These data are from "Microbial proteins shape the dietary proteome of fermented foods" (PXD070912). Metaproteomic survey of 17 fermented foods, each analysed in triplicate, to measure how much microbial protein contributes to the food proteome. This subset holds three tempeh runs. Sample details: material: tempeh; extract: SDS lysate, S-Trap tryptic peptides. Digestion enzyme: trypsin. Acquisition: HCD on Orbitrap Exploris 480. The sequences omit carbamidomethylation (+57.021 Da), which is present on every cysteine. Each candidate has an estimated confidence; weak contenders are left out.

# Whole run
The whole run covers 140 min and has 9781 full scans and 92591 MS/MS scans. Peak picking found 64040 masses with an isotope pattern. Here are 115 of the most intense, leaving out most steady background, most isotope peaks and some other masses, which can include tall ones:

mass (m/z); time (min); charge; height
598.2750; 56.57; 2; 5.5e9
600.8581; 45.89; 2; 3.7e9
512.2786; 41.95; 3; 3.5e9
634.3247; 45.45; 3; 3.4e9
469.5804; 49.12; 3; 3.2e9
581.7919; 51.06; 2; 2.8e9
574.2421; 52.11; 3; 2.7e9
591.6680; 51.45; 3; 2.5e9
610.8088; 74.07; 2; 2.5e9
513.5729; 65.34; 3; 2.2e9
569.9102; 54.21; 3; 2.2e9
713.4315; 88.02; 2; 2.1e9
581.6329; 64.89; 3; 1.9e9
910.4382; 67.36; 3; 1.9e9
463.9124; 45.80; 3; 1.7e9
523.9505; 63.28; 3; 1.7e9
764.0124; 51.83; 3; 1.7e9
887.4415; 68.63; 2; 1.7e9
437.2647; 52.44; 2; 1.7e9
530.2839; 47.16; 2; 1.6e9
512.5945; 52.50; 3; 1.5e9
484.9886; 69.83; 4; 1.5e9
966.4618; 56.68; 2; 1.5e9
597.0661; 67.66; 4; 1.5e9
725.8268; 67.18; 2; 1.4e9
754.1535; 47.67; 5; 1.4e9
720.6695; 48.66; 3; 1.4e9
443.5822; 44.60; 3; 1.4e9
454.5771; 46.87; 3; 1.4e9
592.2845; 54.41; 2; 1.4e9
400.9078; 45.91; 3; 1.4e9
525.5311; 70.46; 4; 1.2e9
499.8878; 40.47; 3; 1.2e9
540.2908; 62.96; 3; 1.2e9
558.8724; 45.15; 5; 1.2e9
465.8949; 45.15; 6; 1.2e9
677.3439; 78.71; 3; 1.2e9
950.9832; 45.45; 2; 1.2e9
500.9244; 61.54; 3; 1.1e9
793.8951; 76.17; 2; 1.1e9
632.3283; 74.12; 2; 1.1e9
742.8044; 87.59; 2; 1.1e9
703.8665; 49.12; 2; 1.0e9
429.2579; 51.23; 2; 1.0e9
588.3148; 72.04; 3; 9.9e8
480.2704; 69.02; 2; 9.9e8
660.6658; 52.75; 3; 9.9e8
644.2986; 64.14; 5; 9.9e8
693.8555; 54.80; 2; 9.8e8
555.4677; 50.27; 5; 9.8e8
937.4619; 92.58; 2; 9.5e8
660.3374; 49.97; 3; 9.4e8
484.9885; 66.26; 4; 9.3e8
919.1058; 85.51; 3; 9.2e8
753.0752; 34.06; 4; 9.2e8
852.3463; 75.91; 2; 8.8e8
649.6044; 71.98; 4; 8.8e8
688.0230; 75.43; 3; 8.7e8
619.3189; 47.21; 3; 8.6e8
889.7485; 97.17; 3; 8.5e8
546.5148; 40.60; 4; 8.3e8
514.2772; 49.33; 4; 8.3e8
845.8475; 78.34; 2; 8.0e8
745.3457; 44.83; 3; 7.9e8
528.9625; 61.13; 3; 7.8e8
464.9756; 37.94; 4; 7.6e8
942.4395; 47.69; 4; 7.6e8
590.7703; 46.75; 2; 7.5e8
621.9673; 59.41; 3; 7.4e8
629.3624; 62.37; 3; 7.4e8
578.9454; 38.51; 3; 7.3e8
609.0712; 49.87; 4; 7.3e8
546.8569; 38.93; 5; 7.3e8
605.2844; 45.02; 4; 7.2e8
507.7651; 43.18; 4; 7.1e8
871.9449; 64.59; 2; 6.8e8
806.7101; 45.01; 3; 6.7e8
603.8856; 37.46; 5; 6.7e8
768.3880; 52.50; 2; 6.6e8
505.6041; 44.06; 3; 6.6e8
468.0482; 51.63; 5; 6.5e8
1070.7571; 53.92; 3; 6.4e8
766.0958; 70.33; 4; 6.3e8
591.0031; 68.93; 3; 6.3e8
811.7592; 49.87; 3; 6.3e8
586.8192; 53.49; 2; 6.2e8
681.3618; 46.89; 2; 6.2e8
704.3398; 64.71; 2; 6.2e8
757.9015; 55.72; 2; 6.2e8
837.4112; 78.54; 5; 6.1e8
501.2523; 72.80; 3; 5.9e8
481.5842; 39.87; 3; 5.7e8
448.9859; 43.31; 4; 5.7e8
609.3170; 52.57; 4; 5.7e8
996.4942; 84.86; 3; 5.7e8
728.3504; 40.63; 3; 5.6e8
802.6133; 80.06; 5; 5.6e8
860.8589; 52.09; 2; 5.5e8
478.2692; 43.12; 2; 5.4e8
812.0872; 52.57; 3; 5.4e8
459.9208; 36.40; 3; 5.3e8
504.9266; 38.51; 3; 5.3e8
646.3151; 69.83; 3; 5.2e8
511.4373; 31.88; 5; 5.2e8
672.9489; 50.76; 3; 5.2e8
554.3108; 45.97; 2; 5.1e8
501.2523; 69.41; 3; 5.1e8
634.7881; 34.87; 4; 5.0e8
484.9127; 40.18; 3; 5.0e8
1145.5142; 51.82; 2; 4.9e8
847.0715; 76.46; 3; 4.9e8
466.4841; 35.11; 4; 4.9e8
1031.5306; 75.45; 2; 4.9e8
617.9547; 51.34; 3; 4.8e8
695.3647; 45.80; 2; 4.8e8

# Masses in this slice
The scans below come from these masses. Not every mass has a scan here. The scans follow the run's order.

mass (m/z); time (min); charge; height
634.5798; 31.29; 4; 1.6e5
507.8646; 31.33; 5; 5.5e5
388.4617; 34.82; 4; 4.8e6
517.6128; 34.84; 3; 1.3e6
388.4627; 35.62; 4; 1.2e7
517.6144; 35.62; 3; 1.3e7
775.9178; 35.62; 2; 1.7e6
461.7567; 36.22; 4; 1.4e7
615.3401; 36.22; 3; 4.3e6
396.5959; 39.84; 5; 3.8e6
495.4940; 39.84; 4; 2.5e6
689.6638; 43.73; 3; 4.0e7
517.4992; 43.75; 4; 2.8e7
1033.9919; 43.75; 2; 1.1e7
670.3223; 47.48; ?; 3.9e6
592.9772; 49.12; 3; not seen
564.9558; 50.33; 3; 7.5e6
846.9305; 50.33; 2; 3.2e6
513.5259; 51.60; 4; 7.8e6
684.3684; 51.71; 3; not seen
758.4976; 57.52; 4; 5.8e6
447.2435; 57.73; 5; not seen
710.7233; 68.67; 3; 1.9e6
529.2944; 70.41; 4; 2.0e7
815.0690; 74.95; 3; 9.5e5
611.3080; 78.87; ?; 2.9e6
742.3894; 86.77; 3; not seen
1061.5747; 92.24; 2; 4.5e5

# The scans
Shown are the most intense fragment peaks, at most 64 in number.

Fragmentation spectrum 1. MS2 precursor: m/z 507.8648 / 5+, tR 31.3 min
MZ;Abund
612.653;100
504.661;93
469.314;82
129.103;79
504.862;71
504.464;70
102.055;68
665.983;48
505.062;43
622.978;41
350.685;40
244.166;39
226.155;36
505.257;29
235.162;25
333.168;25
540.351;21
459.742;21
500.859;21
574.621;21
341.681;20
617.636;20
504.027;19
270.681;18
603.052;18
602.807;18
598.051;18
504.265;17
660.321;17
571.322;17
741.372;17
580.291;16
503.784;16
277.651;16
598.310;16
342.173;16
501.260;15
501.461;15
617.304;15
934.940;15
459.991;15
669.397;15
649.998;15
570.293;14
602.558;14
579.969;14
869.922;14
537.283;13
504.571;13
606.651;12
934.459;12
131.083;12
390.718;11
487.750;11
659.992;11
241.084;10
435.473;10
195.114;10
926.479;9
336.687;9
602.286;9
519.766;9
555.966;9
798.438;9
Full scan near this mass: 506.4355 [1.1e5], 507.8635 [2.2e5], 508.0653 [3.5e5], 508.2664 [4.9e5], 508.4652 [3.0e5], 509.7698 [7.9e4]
Interpretation: KEANKEPEKPKEEAEEEAPKPK (highly likely)
Annotation:
- 612.653: y16+++
- 504.661: parent-NH3^5 isotope
- 469.314: y4+
- 129.103: y1-H2O+
- 504.862: parent-NH3^5 2nd isotope
- 504.464: parent-NH3^5
- 102.055: immonium E
- 665.983: b17+++
- 505.062: parent-NH3^5 3rd isotope
- 622.978: b16+++
- 350.685: b6++
- 244.166: y2+
- 226.155: y2-H2O+
- 235.162: y4++
- 540.351: y5+
- 341.681: b6-H2O++
- 270.681: y5++
- 504.265: parent-H2O^5
- 571.322: b5+
- 741.372: y13++
- 580.291: y15+++
- 277.651: b5-NH3++
- 342.173: b6-NH3++
- 669.397: y6+
- 579.969: b15+++
- 537.283: y14+++
- 390.718: y7-H2O++
- 798.438: y7+

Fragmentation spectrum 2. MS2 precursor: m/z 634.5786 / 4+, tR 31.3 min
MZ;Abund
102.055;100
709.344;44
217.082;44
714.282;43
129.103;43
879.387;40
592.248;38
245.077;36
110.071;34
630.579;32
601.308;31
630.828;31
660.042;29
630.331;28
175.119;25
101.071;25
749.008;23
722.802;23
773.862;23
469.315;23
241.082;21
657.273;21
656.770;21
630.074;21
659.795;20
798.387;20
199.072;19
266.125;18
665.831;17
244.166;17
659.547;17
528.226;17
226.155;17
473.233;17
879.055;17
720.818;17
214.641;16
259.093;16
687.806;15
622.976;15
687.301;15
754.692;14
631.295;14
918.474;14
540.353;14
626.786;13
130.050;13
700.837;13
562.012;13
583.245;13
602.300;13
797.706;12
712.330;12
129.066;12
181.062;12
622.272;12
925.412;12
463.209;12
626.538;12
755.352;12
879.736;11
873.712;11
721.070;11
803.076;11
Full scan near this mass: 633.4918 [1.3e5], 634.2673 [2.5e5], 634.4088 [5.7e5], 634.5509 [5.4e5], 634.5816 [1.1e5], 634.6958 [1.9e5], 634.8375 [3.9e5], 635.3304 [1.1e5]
The same neutral mass as scan 1, at another charge and at about the same time. The peaks in common include that scan's b16+++, y2+, y4+ and y5+.
Interpretation: KEANKEPEKPKEEAEEEAPKPK (highly likely)
Annotation:
- 102.055: immonium E
- 129.103: y1-H2O+
- 630.579: parent-H2O++++ 2nd isotope
- 630.828: parent-H2O++++ 3rd isotope
- 630.331: parent-H2O++++ isotope
- 469.315: y4+
- 630.074: parent-H2O++++
- 244.166: y2+
- 226.155: y2-H2O+
- 622.976: b16+++
- 918.474: y16++
- 540.353: y5+
- 803.076: y21+++

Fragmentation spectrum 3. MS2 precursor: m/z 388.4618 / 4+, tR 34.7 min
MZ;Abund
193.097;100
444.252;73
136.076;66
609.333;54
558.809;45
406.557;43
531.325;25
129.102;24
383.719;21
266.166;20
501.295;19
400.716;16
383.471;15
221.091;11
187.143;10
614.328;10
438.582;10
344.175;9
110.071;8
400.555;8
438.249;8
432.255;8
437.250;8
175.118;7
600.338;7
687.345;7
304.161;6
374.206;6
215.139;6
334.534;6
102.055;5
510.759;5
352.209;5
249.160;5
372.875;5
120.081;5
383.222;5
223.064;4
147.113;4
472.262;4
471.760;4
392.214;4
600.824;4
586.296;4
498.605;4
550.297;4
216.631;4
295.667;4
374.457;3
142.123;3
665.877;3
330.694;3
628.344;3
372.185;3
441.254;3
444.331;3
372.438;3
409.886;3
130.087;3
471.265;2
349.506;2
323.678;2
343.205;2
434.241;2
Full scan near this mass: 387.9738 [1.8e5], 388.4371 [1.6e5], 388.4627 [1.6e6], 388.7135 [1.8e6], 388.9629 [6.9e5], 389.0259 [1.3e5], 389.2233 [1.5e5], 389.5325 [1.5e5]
Interpretation: GYLTDKARDVKER (almost certain)
Annotation:
- 193.097: a2+
- 444.252: y11+++
- 136.076: immonium Y
- 609.333: y10++
- 558.809: y9++
- 406.557: y10+++
- 531.325: y4+
- 266.166: y4++
- 501.295: y8++
- 221.091: b2+
- 187.143: int(LT-CO)
- 432.255: y3+
- 437.250: y7++
- 175.118: y1+
- 304.161: y2+
- 374.206: y12++++
- 215.139: int(LT)
- 334.534: y8+++
- 102.055: immonium E
- 510.759: b9++
- 372.875: y9+++
- 600.824: y10-NH3++
- 498.605: y12+++
- 550.297: y9-NH3++
- 216.631: y3++
- 374.457: y12++++ isotope
- 665.877: y11++
- 628.344: y5-H2O+
- 471.265: int(DKAR)
- 323.678: y5++

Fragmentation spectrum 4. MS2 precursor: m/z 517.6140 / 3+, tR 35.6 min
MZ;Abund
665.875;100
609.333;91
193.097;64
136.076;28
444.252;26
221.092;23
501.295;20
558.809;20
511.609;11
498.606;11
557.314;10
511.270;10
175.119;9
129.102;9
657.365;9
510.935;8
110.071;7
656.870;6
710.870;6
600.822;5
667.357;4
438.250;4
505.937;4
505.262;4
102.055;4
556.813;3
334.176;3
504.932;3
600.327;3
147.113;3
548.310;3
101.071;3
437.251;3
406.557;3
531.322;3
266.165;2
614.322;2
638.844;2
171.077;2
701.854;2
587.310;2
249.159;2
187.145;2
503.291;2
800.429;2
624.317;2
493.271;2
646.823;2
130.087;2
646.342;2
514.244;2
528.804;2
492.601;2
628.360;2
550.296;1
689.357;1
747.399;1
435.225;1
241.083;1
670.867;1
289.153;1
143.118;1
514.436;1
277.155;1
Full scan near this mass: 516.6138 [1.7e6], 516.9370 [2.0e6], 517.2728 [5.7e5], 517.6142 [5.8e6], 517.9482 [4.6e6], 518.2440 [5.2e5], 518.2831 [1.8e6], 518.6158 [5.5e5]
The same neutral mass as scan 3, in a different charge state. Shared peaks include that scan's y7++, y8++, y9++, y10++, y10+++, y11++, y11+++ and y12+++.
Interpretation: GYLTDKARDVKER (almost certain)
Annotation:
- 665.875: y11++
- 609.333: y10++
- 193.097: a2+
- 136.076: immonium Y
- 444.252: y11+++
- 221.092: b2+
- 501.295: y8++
- 558.809: y9++
- 511.609: parent-H2O+++
- 498.606: y12+++
- 175.119: y1+
- 657.365: y11-NH3++
- 656.870: y11-H2O++
- 600.822: y10-NH3++
- 102.055: immonium E
- 334.176: b3+
- 600.327: y10-H2O++
- 437.251: y7++
- 406.557: y10+++
- 531.322: y4+
- 266.165: y4++
- 249.159: int(YL-CO)
- 550.296: y9-NH3++
- 747.399: y12++
- 435.225: b4+
- 277.155: int(YL)

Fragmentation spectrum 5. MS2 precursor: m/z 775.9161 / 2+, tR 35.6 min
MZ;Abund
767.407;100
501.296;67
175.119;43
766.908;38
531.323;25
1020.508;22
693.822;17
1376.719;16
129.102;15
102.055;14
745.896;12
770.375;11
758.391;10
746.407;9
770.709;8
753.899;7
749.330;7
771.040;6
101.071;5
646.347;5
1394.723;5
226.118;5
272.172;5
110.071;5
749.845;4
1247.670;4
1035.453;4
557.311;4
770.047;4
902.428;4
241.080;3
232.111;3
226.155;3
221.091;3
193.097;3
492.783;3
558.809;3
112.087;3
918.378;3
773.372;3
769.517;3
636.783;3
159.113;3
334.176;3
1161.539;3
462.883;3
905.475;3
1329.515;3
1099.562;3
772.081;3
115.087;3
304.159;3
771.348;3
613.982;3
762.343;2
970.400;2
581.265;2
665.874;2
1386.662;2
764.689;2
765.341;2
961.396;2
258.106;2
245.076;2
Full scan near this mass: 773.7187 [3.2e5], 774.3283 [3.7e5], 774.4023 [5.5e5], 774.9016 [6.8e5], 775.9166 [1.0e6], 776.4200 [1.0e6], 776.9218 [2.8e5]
The same neutral mass as scan 3, at another charge. Shared peaks include scan 3's b2+, y1+, y2+, y4+, y8++, y9++ and y11++.
Interpretation: GYLTDKARDVKER (almost certain)
Annotation:
- 767.407: parent-NH3++
- 501.296: y8++
- 175.119: y1+
- 766.908: parent-H2O++
- 531.323: y4+
- 1020.508: b9+
- 1376.719: b12+
- 102.055: immonium E
- 646.347: y5+
- 1247.670: b11+
- 221.091: b2+
- 193.097: a2+
- 492.783: y8-NH3++
- 558.809: y9++
- 112.087: immonium R-NH3
- 334.176: b3+
- 905.475: b8+
- 304.159: y2+
- 665.874: y11++

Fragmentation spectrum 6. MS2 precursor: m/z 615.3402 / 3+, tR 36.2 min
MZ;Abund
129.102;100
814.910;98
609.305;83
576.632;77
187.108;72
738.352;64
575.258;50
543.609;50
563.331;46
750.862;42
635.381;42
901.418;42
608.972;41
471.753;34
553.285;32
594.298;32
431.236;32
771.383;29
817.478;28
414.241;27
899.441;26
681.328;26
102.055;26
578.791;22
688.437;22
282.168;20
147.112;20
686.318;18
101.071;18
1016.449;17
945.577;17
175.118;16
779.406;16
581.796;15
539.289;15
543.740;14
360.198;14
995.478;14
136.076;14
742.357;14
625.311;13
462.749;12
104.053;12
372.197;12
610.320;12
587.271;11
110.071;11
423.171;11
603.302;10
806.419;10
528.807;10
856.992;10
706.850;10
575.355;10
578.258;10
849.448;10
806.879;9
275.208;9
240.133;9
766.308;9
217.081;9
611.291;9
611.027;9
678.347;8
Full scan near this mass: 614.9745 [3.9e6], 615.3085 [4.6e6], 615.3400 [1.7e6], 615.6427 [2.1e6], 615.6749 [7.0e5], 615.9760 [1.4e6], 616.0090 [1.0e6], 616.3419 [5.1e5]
Interpretation: MTARDPVQKELATQKK (almost certain)
Annotation:
- 129.102: y1-H2O+
- 575.258: b5+
- 635.381: y11++
- 771.383: b7+
- 817.478: y7+
- 899.441: b8+
- 102.055: immonium E
- 578.791: b10++
- 688.437: y6+
- 147.112: y1+
- 101.071: immonium Q
- 945.577: y8+
- 104.053: immonium M
- 528.807: y9-NH3++
- 856.992: y15++
- 575.355: y5+
- 849.448: b15++
- 275.208: y2+
Probable second peptide in the scan: DVKERAKDYGSYAQGR [z=3] - y1+ 175.118, y3+ 360.198, y4+ 431.236, y5+ 594.298, y6+ 681.328, y7+ 738.352, y8+ 901.418, y9+ 1016.449

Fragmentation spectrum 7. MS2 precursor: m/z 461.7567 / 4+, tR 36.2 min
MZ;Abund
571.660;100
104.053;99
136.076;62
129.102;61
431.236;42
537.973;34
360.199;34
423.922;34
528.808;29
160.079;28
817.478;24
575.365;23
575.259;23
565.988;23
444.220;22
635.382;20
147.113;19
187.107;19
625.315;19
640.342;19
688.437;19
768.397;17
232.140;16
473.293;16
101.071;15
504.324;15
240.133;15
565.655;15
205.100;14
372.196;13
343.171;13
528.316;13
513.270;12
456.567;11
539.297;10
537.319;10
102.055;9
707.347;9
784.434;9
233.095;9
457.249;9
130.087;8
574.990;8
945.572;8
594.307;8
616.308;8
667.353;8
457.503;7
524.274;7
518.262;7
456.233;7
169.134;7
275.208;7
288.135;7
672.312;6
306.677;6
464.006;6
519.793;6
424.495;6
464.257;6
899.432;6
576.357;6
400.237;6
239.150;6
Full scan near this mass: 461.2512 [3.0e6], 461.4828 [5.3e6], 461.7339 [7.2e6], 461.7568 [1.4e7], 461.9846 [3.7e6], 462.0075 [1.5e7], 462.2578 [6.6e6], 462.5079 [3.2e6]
The same neutral mass as scan 6, in a different charge state and at about the same time. Shared peaks include that scan's b5+, b8+, y1+, y2+, y6+, y7+, y8+ and y11++.
Interpretation: MTARDPVQKELATQKK (almost certain)
Annotation:
- 571.660: y15+++
- 104.053: immonium M
- 129.102: y1-H2O+
- 537.973: y14+++
- 423.922: y11+++
- 528.808: y9-NH3++
- 817.478: y7+
- 575.259: b5+
- 444.220: int(TARD)
- 635.382: y11++
- 147.113: y1+
- 688.437: y6+
- 473.293: y8++
- 101.071: immonium Q
- 205.100: a2+
- 343.171: int(ARD)
- 528.316: y9-H2O++
- 537.319: y9++
- 102.055: immonium E
- 233.095: b2+
- 457.249: parent-H2O++++
- 130.087: y1-NH3+
- 945.572: y8+
- 457.503: parent-NH3++++
- 275.208: y2+
- 288.135: b5++
- 672.312: b6+
- 899.432: b8+
- 400.237: y7-H2O++

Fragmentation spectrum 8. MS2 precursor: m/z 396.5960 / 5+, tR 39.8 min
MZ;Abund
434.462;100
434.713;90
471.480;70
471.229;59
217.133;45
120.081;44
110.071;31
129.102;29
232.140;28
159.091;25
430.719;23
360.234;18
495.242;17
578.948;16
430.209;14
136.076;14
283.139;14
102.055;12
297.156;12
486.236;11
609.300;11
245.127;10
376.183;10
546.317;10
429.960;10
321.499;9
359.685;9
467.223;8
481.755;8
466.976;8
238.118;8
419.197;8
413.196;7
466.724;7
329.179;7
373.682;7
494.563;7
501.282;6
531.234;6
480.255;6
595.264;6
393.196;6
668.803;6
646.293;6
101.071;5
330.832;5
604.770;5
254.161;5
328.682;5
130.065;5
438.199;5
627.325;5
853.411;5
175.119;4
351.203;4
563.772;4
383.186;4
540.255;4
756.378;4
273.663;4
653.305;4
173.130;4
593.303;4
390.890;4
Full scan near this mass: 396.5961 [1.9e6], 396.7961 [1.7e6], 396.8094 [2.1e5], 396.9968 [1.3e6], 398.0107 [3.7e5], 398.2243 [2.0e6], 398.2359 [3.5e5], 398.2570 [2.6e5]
Interpretation: PFPRPEEHEGEQWKGR (almost certain)
Annotation:
- 217.133: a2+
- 120.081: immonium F
- 110.071: immonium H
- 232.140: y2+
- 159.091: immonium W
- 430.719: y7++
- 360.234: y3+
- 495.242: y8++
- 578.948: y14+++
- 102.055: immonium E
- 486.236: y8-H2O++
- 609.300: int(PRPEE)
- 245.127: b2+
- 376.183: y9+++
- 546.317: y4+
- 419.197: y10+++
- 329.179: y5-NH3++
- 494.563: y12+++
- 480.255: int(PRPE)
- 393.196: parent-NH3^5
- 101.071: immonium Q
- 330.832: b8+++
- 853.411: b7+
- 175.119: y1+
- 563.772: y9++
- 273.663: y4++
- 653.305: b11++

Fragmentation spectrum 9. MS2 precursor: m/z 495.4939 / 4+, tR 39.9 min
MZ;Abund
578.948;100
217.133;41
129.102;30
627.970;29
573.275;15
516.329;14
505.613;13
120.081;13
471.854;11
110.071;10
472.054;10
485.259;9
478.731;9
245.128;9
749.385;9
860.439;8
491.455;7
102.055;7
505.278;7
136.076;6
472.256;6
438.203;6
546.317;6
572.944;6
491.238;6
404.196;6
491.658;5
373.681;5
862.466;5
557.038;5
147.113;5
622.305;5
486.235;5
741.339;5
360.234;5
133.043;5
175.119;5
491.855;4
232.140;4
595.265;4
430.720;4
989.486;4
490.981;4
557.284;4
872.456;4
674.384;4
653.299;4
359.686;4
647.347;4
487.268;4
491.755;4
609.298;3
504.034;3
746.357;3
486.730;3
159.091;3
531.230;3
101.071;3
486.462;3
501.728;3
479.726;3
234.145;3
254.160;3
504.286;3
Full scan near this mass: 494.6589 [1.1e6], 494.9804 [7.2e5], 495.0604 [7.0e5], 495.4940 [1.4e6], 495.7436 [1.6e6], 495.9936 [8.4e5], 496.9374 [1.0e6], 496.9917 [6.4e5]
The same neutral mass as scan 8, in a different charge state and at about the same time. The peaks in common include scan 8's b2+, b11++, y1+, y2+, y3+, y4+, y7++ and y14+++.
Interpretation: PFPRPEEHEGEQWKGR (almost certain)
Annotation:
- 578.948: y14+++
- 217.133: a2+
- 627.970: y15+++
- 120.081: immonium F
- 110.071: immonium H
- 245.128: b2+
- 860.439: y7+
- 102.055: immonium E
- 546.317: y4+
- 491.238: parent-NH3++++
- 486.235: y8-H2O++
- 741.339: y12++
- 360.234: y3+
- 175.119: y1+
- 232.140: y2+
- 430.720: y7++
- 989.486: y8+
- 674.384: y5+
- 653.299: b11++
- 609.298: int(PRPEE)
- 746.357: int(PRPEEH)
- 486.730: b8-H2O++
- 159.091: immonium W
- 101.071: immonium Q
- 254.160: int(PR)

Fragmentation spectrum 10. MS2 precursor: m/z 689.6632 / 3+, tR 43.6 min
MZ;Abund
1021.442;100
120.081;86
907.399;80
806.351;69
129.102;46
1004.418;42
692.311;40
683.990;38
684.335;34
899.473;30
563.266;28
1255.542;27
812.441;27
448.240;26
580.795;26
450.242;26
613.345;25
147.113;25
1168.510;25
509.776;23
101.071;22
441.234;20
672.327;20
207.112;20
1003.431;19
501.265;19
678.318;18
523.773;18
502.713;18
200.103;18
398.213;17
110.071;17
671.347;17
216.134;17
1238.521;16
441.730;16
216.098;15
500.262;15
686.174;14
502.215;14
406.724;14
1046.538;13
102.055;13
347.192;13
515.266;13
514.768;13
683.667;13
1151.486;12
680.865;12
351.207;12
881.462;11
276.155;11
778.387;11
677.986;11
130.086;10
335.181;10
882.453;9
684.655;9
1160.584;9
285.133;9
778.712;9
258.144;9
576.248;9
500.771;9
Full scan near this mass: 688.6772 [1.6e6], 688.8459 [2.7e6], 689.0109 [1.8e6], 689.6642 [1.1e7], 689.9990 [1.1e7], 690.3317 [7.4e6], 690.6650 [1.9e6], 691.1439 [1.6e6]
Interpretation: SKHFLAQSFNTNEDTAEK (almost certain)
Annotation:
- 1021.442: y9+
- 120.081: immonium F
- 907.399: y8+
- 806.351: y7+
- 129.102: y1-H2O+
- 1004.418: y9-NH3+
- 692.311: y6+
- 683.990: parent-NH3+++
- 899.473: b8+
- 563.266: y5+
- 1255.542: y11+
- 812.441: b7+
- 448.240: y4+
- 580.795: b10++
- 450.242: b8++
- 613.345: b5+
- 147.113: y1+
- 1168.510: y10+
- 101.071: immonium Q
- 441.234: b8-H2O++
- 1003.431: y9-H2O+
- 523.773: b9++
- 502.713: y9-NH3++
- 200.103: int(AQ)
- 398.213: b7-NH3++
- 110.071: immonium H
- 216.134: b2+
- 1238.521: y11-NH3+
- 441.730: b8-NH3++
- 216.098: int(QS)
- 500.262: b4+
- 502.215: y9-H2O++
- 406.724: b7++
- 1046.538: b9+
- 102.055: immonium E
- 347.192: y3+
- 515.266: b9-NH3++
- 514.768: b9-H2O++
- 683.667: parent-H2O+++
- 1151.486: y10-NH3+
- 881.462: b8-H2O+
- 276.155: y2+
- 130.086: y1-NH3+
- 335.181: b3-H2O+
- 882.453: b8-NH3+
- 1160.584: b10+
- 285.133: int(HF)
- 258.144: y2-H2O+
- 576.248: y10-NH3++

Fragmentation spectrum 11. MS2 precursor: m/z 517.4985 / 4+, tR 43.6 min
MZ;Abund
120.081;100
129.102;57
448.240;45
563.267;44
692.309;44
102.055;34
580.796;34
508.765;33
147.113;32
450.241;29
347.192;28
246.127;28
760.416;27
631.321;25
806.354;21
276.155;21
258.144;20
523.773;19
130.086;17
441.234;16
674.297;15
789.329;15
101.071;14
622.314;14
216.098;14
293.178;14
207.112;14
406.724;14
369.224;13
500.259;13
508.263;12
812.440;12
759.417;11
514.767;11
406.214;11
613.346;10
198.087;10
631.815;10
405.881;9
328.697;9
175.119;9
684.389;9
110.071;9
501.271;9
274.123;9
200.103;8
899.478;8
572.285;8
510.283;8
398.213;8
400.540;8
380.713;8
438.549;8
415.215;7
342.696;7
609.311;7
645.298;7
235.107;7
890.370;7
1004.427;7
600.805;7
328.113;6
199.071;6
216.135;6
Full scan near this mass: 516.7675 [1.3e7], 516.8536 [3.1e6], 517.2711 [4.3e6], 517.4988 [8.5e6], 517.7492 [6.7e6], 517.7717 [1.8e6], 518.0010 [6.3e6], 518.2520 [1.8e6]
Same neutral mass as scan 10, in a different charge state and at about the same time. Recurring here: scan 10's b10++, y1+, y2+, y3+, y4+, y5+, y6+ and y7+.
Interpretation: SKHFLAQSFNTNEDTAEK (almost certain)
Annotation:
- 120.081: immonium F
- 129.102: y1-H2O+
- 448.240: y4+
- 563.267: y5+
- 692.309: y6+
- 102.055: immonium E
- 580.796: b10++
- 147.113: y1+
- 450.241: b8++
- 347.192: y3+
- 631.321: b11++
- 806.354: y7+
- 276.155: y2+
- 258.144: y2-H2O+
- 523.773: b9++
- 130.086: y1-NH3+
- 441.234: b8-H2O++
- 674.297: y6-H2O+
- 789.329: y7-NH3+
- 101.071: immonium Q
- 622.314: b11-H2O++
- 216.098: int(QS)
- 207.112: int(SF-CO)
- 406.724: b7++
- 500.259: b4+
- 812.440: b7+
- 514.767: b9-H2O++
- 613.346: b5+
- 198.087: int(QS-H2O)
- 684.389: b6+
- 110.071: immonium H
- 200.103: int(AQ)
- 899.478: b8+
- 572.285: b10-NH3++
- 398.213: b7-NH3++
- 342.696: b6++
- 235.107: int(SF)
- 890.370: y8-NH3+
- 1004.427: y9-NH3+
- 216.135: b2+

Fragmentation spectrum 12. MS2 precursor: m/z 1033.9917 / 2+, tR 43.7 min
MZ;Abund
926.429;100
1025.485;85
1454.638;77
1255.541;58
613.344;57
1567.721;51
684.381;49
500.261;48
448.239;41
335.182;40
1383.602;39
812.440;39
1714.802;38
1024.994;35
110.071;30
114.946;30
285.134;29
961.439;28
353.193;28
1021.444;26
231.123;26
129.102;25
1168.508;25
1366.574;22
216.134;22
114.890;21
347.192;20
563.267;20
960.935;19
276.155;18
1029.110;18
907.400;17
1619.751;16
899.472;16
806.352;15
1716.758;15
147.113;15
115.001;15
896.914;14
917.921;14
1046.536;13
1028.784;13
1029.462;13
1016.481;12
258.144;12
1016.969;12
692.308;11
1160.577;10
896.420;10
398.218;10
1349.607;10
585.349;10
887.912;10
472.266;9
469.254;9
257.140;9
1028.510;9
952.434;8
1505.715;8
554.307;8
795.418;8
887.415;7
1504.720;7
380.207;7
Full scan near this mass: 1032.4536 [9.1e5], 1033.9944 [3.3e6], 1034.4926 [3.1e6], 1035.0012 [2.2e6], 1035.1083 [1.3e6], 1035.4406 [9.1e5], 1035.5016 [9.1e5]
The same neutral mass as scan 10, in a different charge state and at about the same time. Shared peaks include scan 10's y4+, y5+, y6+, y7+, y8+, y9+, y10+ and y11+.
Interpretation: SKHFLAQSFNTNEDTAEK (almost certain)
Annotation:
- 926.429: y16++
- 1025.485: parent-NH3++
- 1454.638: y13+
- 1255.541: y11+
- 613.344: b5+
- 1567.721: y14+
- 684.381: b6+
- 500.261: b4+
- 448.239: y4+
- 335.182: b3-H2O+
- 1383.602: y12+
- 812.440: b7+
- 1714.802: y15+
- 1024.994: parent-H2O++
- 110.071: immonium H
- 285.134: int(HF)
- 961.439: b17++ isotope
- 353.193: b3+
- 1021.444: y9+
- 129.102: y1-H2O+
- 1168.508: y10+
- 1366.574: y12-NH3+
- 216.134: b2+
- 347.192: y3+
- 563.267: y5+
- 960.935: b17++
- 276.155: y2+
- 907.400: y8+
- 1619.751: b14+
- 899.472: b8+
- 806.352: y7+
- 147.113: y1+
- 896.914: b16++ isotope
- 917.921: y16-NH3++
- 1046.536: b9+
- 258.144: y2-H2O+
- 692.308: y6+
- 1160.577: b10+
- 896.420: b16++
- 398.218: int(HFL)
- 585.349: a5+
- 887.912: b16-NH3++
- 472.266: a4+
- 469.254: int(HFLA)
- 257.140: int(HF-CO)
- 952.434: b17-NH3++
- 1505.715: b13+ isotope
- 795.418: b7-NH3+
- 887.415: b16-H2O++
- 1504.720: b13+

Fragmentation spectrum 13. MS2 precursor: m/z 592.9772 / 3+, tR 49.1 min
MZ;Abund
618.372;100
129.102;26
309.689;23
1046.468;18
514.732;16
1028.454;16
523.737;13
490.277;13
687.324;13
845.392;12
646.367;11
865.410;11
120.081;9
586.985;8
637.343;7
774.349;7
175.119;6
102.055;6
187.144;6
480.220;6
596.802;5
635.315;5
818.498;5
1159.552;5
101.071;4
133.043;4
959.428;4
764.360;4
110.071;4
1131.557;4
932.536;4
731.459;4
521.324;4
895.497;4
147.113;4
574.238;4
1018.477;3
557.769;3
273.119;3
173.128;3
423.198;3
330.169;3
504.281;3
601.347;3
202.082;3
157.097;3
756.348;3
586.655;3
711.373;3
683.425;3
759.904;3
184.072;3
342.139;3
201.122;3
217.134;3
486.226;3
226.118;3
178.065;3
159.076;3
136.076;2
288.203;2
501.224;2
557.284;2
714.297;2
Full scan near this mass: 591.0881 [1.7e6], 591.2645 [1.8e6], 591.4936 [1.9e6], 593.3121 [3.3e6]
Interpretation: ACRDAISANSIPAFRK (almost certain)
Annotation:
- 618.372: y5+
- 129.102: y1-H2O+
- 309.689: y5++
- 1046.468: b10+
- 514.732: b10-H2O++
- 1028.454: b10-H2O+
- 523.737: b10++
- 687.324: b6+
- 845.392: b8+
- 120.081: immonium F
- 586.985: parent-H2O+++
- 774.349: b7+
- 480.220: b9++
- 818.498: y7+
- 1159.552: b11+
- 133.043: immonium C(cam)
- 959.428: b9+
- 1131.557: a11+
- 932.536: y8+
- 731.459: y6+
- 521.324: y4+
- 147.113: y1+
- 574.238: b5+
- 1018.477: a10+
- 273.119: int(SAN)
- 173.128: int(IS-CO)
- 423.198: b8++
- 601.347: y5-NH3+
- 202.082: int(NS)
- 756.348: b7-H2O+
- 184.072: int(NS-H2O)
- 201.122: int(IS)
- 217.134: y3-NH3++
- 159.076: int(SA)

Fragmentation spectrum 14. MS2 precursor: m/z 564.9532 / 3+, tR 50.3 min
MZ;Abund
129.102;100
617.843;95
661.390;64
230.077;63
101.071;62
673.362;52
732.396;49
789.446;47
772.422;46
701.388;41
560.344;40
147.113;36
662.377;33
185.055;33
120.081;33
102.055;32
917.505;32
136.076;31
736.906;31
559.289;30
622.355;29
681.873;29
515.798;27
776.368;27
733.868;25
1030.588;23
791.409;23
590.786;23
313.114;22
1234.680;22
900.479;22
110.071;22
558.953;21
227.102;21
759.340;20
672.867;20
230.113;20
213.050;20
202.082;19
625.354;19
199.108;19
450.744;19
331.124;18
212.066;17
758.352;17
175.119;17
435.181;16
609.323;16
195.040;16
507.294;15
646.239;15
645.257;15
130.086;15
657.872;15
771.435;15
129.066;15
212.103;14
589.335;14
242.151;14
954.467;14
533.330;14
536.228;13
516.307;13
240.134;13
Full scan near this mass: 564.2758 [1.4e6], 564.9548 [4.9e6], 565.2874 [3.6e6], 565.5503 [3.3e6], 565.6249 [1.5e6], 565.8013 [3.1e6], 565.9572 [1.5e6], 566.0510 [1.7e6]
Interpretation: DNTQGFLQQTGEKVK (highly likely)
Annotation:
- 129.102: y1-H2O+
- 617.843: y11++
- 661.390: y6+
- 230.077: b2+
- 101.071: immonium Q
- 673.362: y12-NH3++
- 732.396: y13++
- 789.446: y7+
- 772.422: y7-NH3+
- 560.344: y5+
- 147.113: y1+
- 120.081: immonium F
- 102.055: immonium E
- 917.505: y8+
- 559.289: parent-H2O+++ isotope
- 681.873: y12++
- 515.798: y9++
- 1030.588: y9+
- 313.114: b3-H2O+
- 1234.680: y11+
- 900.479: y8-NH3+
- 558.953: parent-H2O+++
- 672.867: y12-H2O++
- 230.113: int(TQ)
- 213.050: b2-NH3+
- 202.082: a2+
- 450.744: y8-NH3++
- 331.124: b3+
- 212.066: b2-H2O+
- 758.352: b7-H2O+
- 609.323: y11-NH3++
- 645.257: b6-H2O+
- 130.086: y1-NH3+
- 771.435: y7-H2O+
- 212.103: int(TQ-H2O)
- 589.335: y10++
- 242.151: int(LQ)

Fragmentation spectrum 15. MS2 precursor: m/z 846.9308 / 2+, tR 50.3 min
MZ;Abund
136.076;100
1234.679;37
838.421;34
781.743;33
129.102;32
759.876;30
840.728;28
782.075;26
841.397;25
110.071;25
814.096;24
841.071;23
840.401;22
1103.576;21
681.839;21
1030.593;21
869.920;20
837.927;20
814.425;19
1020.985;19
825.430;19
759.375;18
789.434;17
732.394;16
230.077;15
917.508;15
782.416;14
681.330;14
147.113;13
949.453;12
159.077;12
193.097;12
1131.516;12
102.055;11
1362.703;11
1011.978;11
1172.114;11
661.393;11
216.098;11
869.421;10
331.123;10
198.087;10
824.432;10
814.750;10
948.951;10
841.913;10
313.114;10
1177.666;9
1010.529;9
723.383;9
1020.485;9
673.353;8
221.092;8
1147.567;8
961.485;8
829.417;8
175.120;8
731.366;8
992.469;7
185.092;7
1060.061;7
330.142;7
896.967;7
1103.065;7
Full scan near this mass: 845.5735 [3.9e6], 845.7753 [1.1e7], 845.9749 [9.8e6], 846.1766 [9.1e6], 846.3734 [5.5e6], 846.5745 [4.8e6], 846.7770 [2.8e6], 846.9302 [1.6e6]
Same neutral mass as scan 14, in a different charge state and at about the same time. Shared peaks include that scan's b3+, y1+, y6+, y7+, y8+, y9+, y11+ and y13++.
Interpretation: DNTQGFLQQTGEKVK (almost certain)
Annotation:
- 1234.679: y11+
- 838.421: parent-NH3++
- 129.102: y1-H2O+
- 1030.593: y9+
- 837.927: parent-H2O++
- 789.434: y7+
- 732.394: y13++
- 230.077: b2+
- 917.508: y8+
- 147.113: y1+
- 102.055: immonium E
- 661.393: y6+
- 331.123: b3+
- 313.114: b3-H2O+
- 1177.666: y10+
- 723.383: y13-H2O++
- 673.353: y12-NH3++

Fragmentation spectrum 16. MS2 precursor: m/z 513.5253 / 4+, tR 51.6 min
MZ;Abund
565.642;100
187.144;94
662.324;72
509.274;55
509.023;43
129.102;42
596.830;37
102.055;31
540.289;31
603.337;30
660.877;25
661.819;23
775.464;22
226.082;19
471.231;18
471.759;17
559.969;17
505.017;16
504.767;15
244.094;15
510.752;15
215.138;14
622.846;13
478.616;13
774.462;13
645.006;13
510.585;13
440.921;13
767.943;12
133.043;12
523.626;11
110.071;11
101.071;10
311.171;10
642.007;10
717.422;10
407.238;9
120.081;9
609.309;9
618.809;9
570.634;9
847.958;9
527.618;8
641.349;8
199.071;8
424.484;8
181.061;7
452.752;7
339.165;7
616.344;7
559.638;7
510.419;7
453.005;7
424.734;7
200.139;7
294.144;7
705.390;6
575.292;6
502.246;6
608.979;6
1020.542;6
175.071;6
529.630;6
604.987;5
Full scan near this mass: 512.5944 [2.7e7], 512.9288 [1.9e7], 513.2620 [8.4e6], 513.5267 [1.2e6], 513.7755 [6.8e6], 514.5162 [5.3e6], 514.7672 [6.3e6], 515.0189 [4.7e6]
Interpretation: ENICTLKLHENIARPSR (almost certain)
Annotation:
- 565.642: y14+++
- 187.144: int(TL-CO)
- 509.274: parent-NH3++++
- 509.023: parent-H2O++++
- 596.830: y10++
- 102.055: a1+
- 540.289: y9++
- 603.337: y15+++
- 660.877: y11++
- 226.082: b2-H2O+
- 471.759: y8++
- 244.094: b2+
- 215.138: int(TL)
- 478.616: y12+++
- 440.921: y11+++
- 767.943: y13++
- 133.043: immonium C(cam)
- 110.071: immonium H
- 717.422: y12++
- 407.238: y7++
- 847.958: y14++
- 641.349: y16+++
- 424.484: y14++++
- 452.752: y15++++
- 339.165: b3-H2O+
- 453.005: y15++++ isotope
- 424.734: y14++++ isotope

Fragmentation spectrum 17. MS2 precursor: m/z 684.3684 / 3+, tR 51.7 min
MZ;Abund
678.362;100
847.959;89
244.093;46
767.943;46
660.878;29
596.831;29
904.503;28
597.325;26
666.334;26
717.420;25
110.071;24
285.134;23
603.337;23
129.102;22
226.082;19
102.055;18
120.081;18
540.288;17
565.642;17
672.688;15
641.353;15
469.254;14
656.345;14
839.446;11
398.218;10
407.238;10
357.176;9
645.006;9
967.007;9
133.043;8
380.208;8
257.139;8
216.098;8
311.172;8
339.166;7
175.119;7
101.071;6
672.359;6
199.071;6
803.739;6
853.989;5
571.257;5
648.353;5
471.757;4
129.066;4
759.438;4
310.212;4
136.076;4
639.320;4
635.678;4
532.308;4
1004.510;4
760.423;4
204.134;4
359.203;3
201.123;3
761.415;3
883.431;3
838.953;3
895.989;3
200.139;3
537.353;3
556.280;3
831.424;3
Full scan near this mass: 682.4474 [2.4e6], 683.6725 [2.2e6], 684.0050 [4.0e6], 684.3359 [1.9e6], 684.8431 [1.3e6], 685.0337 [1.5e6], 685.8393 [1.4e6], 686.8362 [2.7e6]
Same neutral mass as scan 16, in a different charge state and at about the same time. The peaks in common include that scan's y10++, y11++, y12++, y13++, y14++, y14+++, y15+++ and y16+++.
Interpretation: ENICTLKLHENIARPSR (almost certain)
Annotation:
- 678.362: parent-H2O+++
- 847.959: y14++
- 244.093: b2+
- 767.943: y13++
- 660.878: y11++
- 596.831: y10++
- 904.503: y15++
- 717.420: y12++
- 110.071: immonium H
- 603.337: y15+++
- 226.082: b2-H2O+
- 102.055: a1+
- 540.288: y9++
- 565.642: y14+++
- 641.353: y16+++
- 839.446: y14-NH3++
- 407.238: y7++
- 357.176: b3+
- 133.043: immonium C(cam)
- 216.098: a2+
- 339.166: b3-H2O+
- 175.119: y1+
- 471.757: y8++
- 359.203: y3+
- 838.953: y14-H2O++
- 895.989: y15-NH3++

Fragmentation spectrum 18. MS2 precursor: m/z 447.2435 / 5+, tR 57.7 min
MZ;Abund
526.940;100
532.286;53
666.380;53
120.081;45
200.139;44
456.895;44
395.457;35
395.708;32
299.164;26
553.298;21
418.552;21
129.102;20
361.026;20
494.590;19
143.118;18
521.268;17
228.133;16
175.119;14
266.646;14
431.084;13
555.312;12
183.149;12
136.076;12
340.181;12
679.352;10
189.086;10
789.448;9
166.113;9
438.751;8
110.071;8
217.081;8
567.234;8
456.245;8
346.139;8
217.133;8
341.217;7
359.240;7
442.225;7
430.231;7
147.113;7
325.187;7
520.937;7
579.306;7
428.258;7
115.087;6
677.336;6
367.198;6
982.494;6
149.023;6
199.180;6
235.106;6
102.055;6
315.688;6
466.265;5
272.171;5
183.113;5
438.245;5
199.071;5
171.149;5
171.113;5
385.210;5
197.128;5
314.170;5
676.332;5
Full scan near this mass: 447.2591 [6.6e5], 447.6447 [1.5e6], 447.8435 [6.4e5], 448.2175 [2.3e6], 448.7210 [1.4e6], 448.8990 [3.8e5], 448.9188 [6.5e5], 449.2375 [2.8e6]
Interpretation: VVDALGVPIDGRGALSDHERR (almost certain)
Annotation:
- 526.940: y14+++
- 456.895: y12+++
- 299.164: y4++
- 418.552: y11+++
- 494.590: y13+++
- 175.119: y1+
- 555.312: b6+
- 166.113: y2++
- 110.071: immonium H
- 341.217: int(ALGV)
- 579.306: y4-H2O+
- 367.198: b4-H2O+
- 102.055: immonium E
- 171.149: a2+
- 385.210: b4+
- 314.170: b3+
- 676.332: y12-NH3++

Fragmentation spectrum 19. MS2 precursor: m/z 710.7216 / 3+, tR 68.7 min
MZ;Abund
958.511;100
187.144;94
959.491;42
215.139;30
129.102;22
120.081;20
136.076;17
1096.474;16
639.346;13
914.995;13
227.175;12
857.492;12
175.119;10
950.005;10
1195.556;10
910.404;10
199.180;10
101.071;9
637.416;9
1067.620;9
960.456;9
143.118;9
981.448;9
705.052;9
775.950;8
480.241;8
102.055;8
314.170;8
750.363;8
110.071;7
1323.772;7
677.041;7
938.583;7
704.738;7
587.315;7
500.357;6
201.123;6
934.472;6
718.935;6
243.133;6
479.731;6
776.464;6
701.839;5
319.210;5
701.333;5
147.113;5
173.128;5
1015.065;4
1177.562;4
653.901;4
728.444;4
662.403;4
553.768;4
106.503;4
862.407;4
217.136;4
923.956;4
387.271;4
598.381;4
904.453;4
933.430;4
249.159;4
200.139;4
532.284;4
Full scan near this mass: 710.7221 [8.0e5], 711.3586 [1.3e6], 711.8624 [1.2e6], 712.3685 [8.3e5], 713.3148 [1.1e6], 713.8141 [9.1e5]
Interpretation: none found

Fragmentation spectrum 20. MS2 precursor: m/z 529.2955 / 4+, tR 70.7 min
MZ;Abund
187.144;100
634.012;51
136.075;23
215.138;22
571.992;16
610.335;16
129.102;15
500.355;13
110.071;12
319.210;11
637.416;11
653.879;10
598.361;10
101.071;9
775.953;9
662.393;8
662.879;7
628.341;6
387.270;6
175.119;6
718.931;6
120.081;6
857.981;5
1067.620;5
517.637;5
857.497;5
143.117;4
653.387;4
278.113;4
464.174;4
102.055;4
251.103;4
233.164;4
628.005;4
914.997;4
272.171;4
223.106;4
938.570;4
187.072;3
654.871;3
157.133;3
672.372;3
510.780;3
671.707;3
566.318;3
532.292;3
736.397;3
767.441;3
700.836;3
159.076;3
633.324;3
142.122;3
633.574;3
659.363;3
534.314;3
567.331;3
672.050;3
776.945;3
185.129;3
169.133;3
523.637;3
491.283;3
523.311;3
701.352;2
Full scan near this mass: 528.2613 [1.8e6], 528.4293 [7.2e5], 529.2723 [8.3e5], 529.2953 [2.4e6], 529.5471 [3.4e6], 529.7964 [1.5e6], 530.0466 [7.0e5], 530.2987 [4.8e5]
Interpretation: TLADYNIQKESTLHLVLR (about even); alternatively TLADYNIQKESTLHLVIR (about even)
Annotation, assuming the first:
- 187.144: a2+
- 634.012: y16+++
- 136.075: immonium Y
- 215.138: b2+
- 571.992: y14+++
- 610.335: y15+++
- 500.355: y4+
- 110.071: immonium H
- 319.210: y5++
- 637.416: y5+
- 653.879: y11-NH3++
- 598.361: y10++
- 101.071: immonium Q
- 775.953: y13++
- 662.393: y11++
- 387.270: y3+
- 175.119: y1+
- 718.931: y12++
- 1067.620: y9+
- 517.637: y13+++
- 653.387: y11-H2O++
- 278.113: int(YN)
- 464.174: int(ADYN)
- 102.055: immonium E
- 914.997: y15++
- 938.570: y8+
- 187.072: int(AD)
- 157.133: int(LA-CO)
- 671.707: y17+++
- 767.441: y13-NH3++
- 159.076: int(AD-CO)
- 534.314: y9++
- 185.129: int(LA)

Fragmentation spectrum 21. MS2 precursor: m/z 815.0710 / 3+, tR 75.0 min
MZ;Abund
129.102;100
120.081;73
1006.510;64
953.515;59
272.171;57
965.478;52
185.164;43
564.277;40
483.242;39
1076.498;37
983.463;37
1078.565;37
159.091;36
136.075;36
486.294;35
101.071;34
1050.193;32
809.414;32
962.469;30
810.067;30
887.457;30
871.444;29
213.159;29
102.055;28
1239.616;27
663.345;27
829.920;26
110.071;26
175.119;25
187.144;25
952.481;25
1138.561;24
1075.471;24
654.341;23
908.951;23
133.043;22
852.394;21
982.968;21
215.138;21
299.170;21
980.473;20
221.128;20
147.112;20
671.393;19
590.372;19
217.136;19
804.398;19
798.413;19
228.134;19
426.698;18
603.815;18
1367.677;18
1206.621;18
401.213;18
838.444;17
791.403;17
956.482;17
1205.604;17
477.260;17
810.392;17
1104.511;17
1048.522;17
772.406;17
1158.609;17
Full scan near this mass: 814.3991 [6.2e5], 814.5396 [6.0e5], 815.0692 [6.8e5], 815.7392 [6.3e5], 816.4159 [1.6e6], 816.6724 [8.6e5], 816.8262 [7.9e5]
Interpretation: FTTDKIGITFGDANGNQVYEPR (highly likely)
Annotation:
- 120.081: immonium F
- 272.171: y2+
- 564.277: y4+
- 1076.498: y9+
- 136.075: immonium Y
- 101.071: immonium Q
- 962.469: y8+
- 102.055: immonium E
- 663.345: y5+
- 175.119: y1+
- 221.128: a2+
- 1367.677: b13+
- 401.213: y3+
- 791.403: y6+

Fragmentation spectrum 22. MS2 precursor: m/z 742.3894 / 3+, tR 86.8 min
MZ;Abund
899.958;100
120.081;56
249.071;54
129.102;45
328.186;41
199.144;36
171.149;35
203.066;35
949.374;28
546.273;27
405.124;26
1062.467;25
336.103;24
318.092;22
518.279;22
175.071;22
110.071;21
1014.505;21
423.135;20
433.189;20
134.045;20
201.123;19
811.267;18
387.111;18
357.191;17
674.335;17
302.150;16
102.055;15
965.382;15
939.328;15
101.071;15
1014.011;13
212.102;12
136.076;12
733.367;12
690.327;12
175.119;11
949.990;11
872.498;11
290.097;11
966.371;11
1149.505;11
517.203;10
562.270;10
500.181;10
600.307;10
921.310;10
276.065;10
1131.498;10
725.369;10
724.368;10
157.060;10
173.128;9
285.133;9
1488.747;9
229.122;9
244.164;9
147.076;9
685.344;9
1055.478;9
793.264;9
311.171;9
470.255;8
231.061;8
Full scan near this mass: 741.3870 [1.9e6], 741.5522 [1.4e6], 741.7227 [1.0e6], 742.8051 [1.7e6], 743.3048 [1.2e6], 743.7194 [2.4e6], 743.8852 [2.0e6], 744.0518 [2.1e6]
Interpretation: VVEVPNVSWDDIGGLENVKR (more likely than not)
Annotation:
- 899.958: y16++
- 328.186: b3+
- 199.144: b2+
- 171.149: a2+
- 1014.505: y18++ isotope
- 102.055: immonium E
- 1014.011: y18++
- 175.119: y1+
- 872.498: y8+
- 1488.747: y13+
- 311.171: int(VPN)

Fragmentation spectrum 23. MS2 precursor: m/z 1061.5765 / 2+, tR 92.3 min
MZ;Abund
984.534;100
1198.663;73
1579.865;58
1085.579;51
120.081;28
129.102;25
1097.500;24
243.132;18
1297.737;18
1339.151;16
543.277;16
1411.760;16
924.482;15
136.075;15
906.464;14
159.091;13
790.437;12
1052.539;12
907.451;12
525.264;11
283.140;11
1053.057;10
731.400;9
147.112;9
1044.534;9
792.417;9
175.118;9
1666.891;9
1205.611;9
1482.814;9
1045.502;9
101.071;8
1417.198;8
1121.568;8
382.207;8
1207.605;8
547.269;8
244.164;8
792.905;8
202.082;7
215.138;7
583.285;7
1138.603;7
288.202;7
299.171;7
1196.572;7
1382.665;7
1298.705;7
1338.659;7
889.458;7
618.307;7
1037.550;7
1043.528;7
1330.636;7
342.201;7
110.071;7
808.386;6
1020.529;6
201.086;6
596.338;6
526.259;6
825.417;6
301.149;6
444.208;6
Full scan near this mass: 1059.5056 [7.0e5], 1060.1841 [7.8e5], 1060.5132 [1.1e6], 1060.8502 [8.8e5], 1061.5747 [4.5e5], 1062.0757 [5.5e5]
Interpretation: ELVNSPANVLTPGVLAEEAAK (almost certain)
Annotation:
- 984.534: y10+
- 1198.663: y12+
- 1579.865: y16+
- 1085.579: y11+
- 129.102: y1-H2O+
- 243.132: b2+
- 1297.737: y13+
- 543.277: b5+
- 1411.760: y14+
- 924.482: b9+
- 906.464: b9-H2O+
- 790.437: y16++
- 907.451: b9-NH3+
- 525.264: b5-H2O+
- 283.140: int(PAN)
- 1053.057: parent-NH3++
- 731.400: y7+
- 147.112: y1+
- 1666.891: y17+
- 1482.814: y15+
- 1121.568: b11-NH3+
- 382.207: int(PANV)
- 547.269: y5+
- 202.082: int(NS)
- 215.138: a2+
- 1138.603: b11+
- 618.307: y6+
- 1037.550: b10+
- 342.201: b3+
- 808.386: b8-NH3+
- 1020.529: b10-NH3+
- 201.086: int(AE)
- 596.338: int(PANVLT)
- 825.417: b8+
- 301.149: int(VNS)

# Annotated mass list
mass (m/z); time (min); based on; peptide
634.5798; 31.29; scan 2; KEANKEPEKPKEEAEEEAPKPK
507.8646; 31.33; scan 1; KEANKEPEKPKEEAEEEAPKPK
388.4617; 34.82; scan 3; GYLTDKARDVKER
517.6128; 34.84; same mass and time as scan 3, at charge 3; GYLTDKARDVKER
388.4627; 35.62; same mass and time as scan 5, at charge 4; GYLTDKARDVKER
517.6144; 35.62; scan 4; GYLTDKARDVKER
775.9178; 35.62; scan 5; GYLTDKARDVKER
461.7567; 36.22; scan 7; MTARDPVQKELATQKK
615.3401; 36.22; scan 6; MTARDPVQKELATQKK
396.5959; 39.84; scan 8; PFPRPEEHEGEQWKGR
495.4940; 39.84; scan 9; PFPRPEEHEGEQWKGR
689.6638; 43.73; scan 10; SKHFLAQSFNTNEDTAEK
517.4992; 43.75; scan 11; SKHFLAQSFNTNEDTAEK
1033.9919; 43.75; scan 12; SKHFLAQSFNTNEDTAEK
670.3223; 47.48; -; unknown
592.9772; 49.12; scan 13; ACRDAISANSIPAFRK
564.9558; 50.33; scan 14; DNTQGFLQQTGEKVK
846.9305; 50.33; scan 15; DNTQGFLQQTGEKVK
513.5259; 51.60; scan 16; ENICTLKLHENIARPSR
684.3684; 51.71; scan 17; ENICTLKLHENIARPSR
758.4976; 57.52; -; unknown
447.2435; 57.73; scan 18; VVDALGVPIDGRGALSDHERR
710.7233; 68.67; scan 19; unknown
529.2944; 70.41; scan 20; TLADYNIQKESTLHLVLR (I or L uncertain)
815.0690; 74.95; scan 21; FTTDKIGITFGDANGNQVYEPR
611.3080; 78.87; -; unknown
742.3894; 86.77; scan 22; VVEVPNVSWDDIGGLENVKR (uncertain)
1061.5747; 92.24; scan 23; ELVNSPANVLTPGVLAEEAAK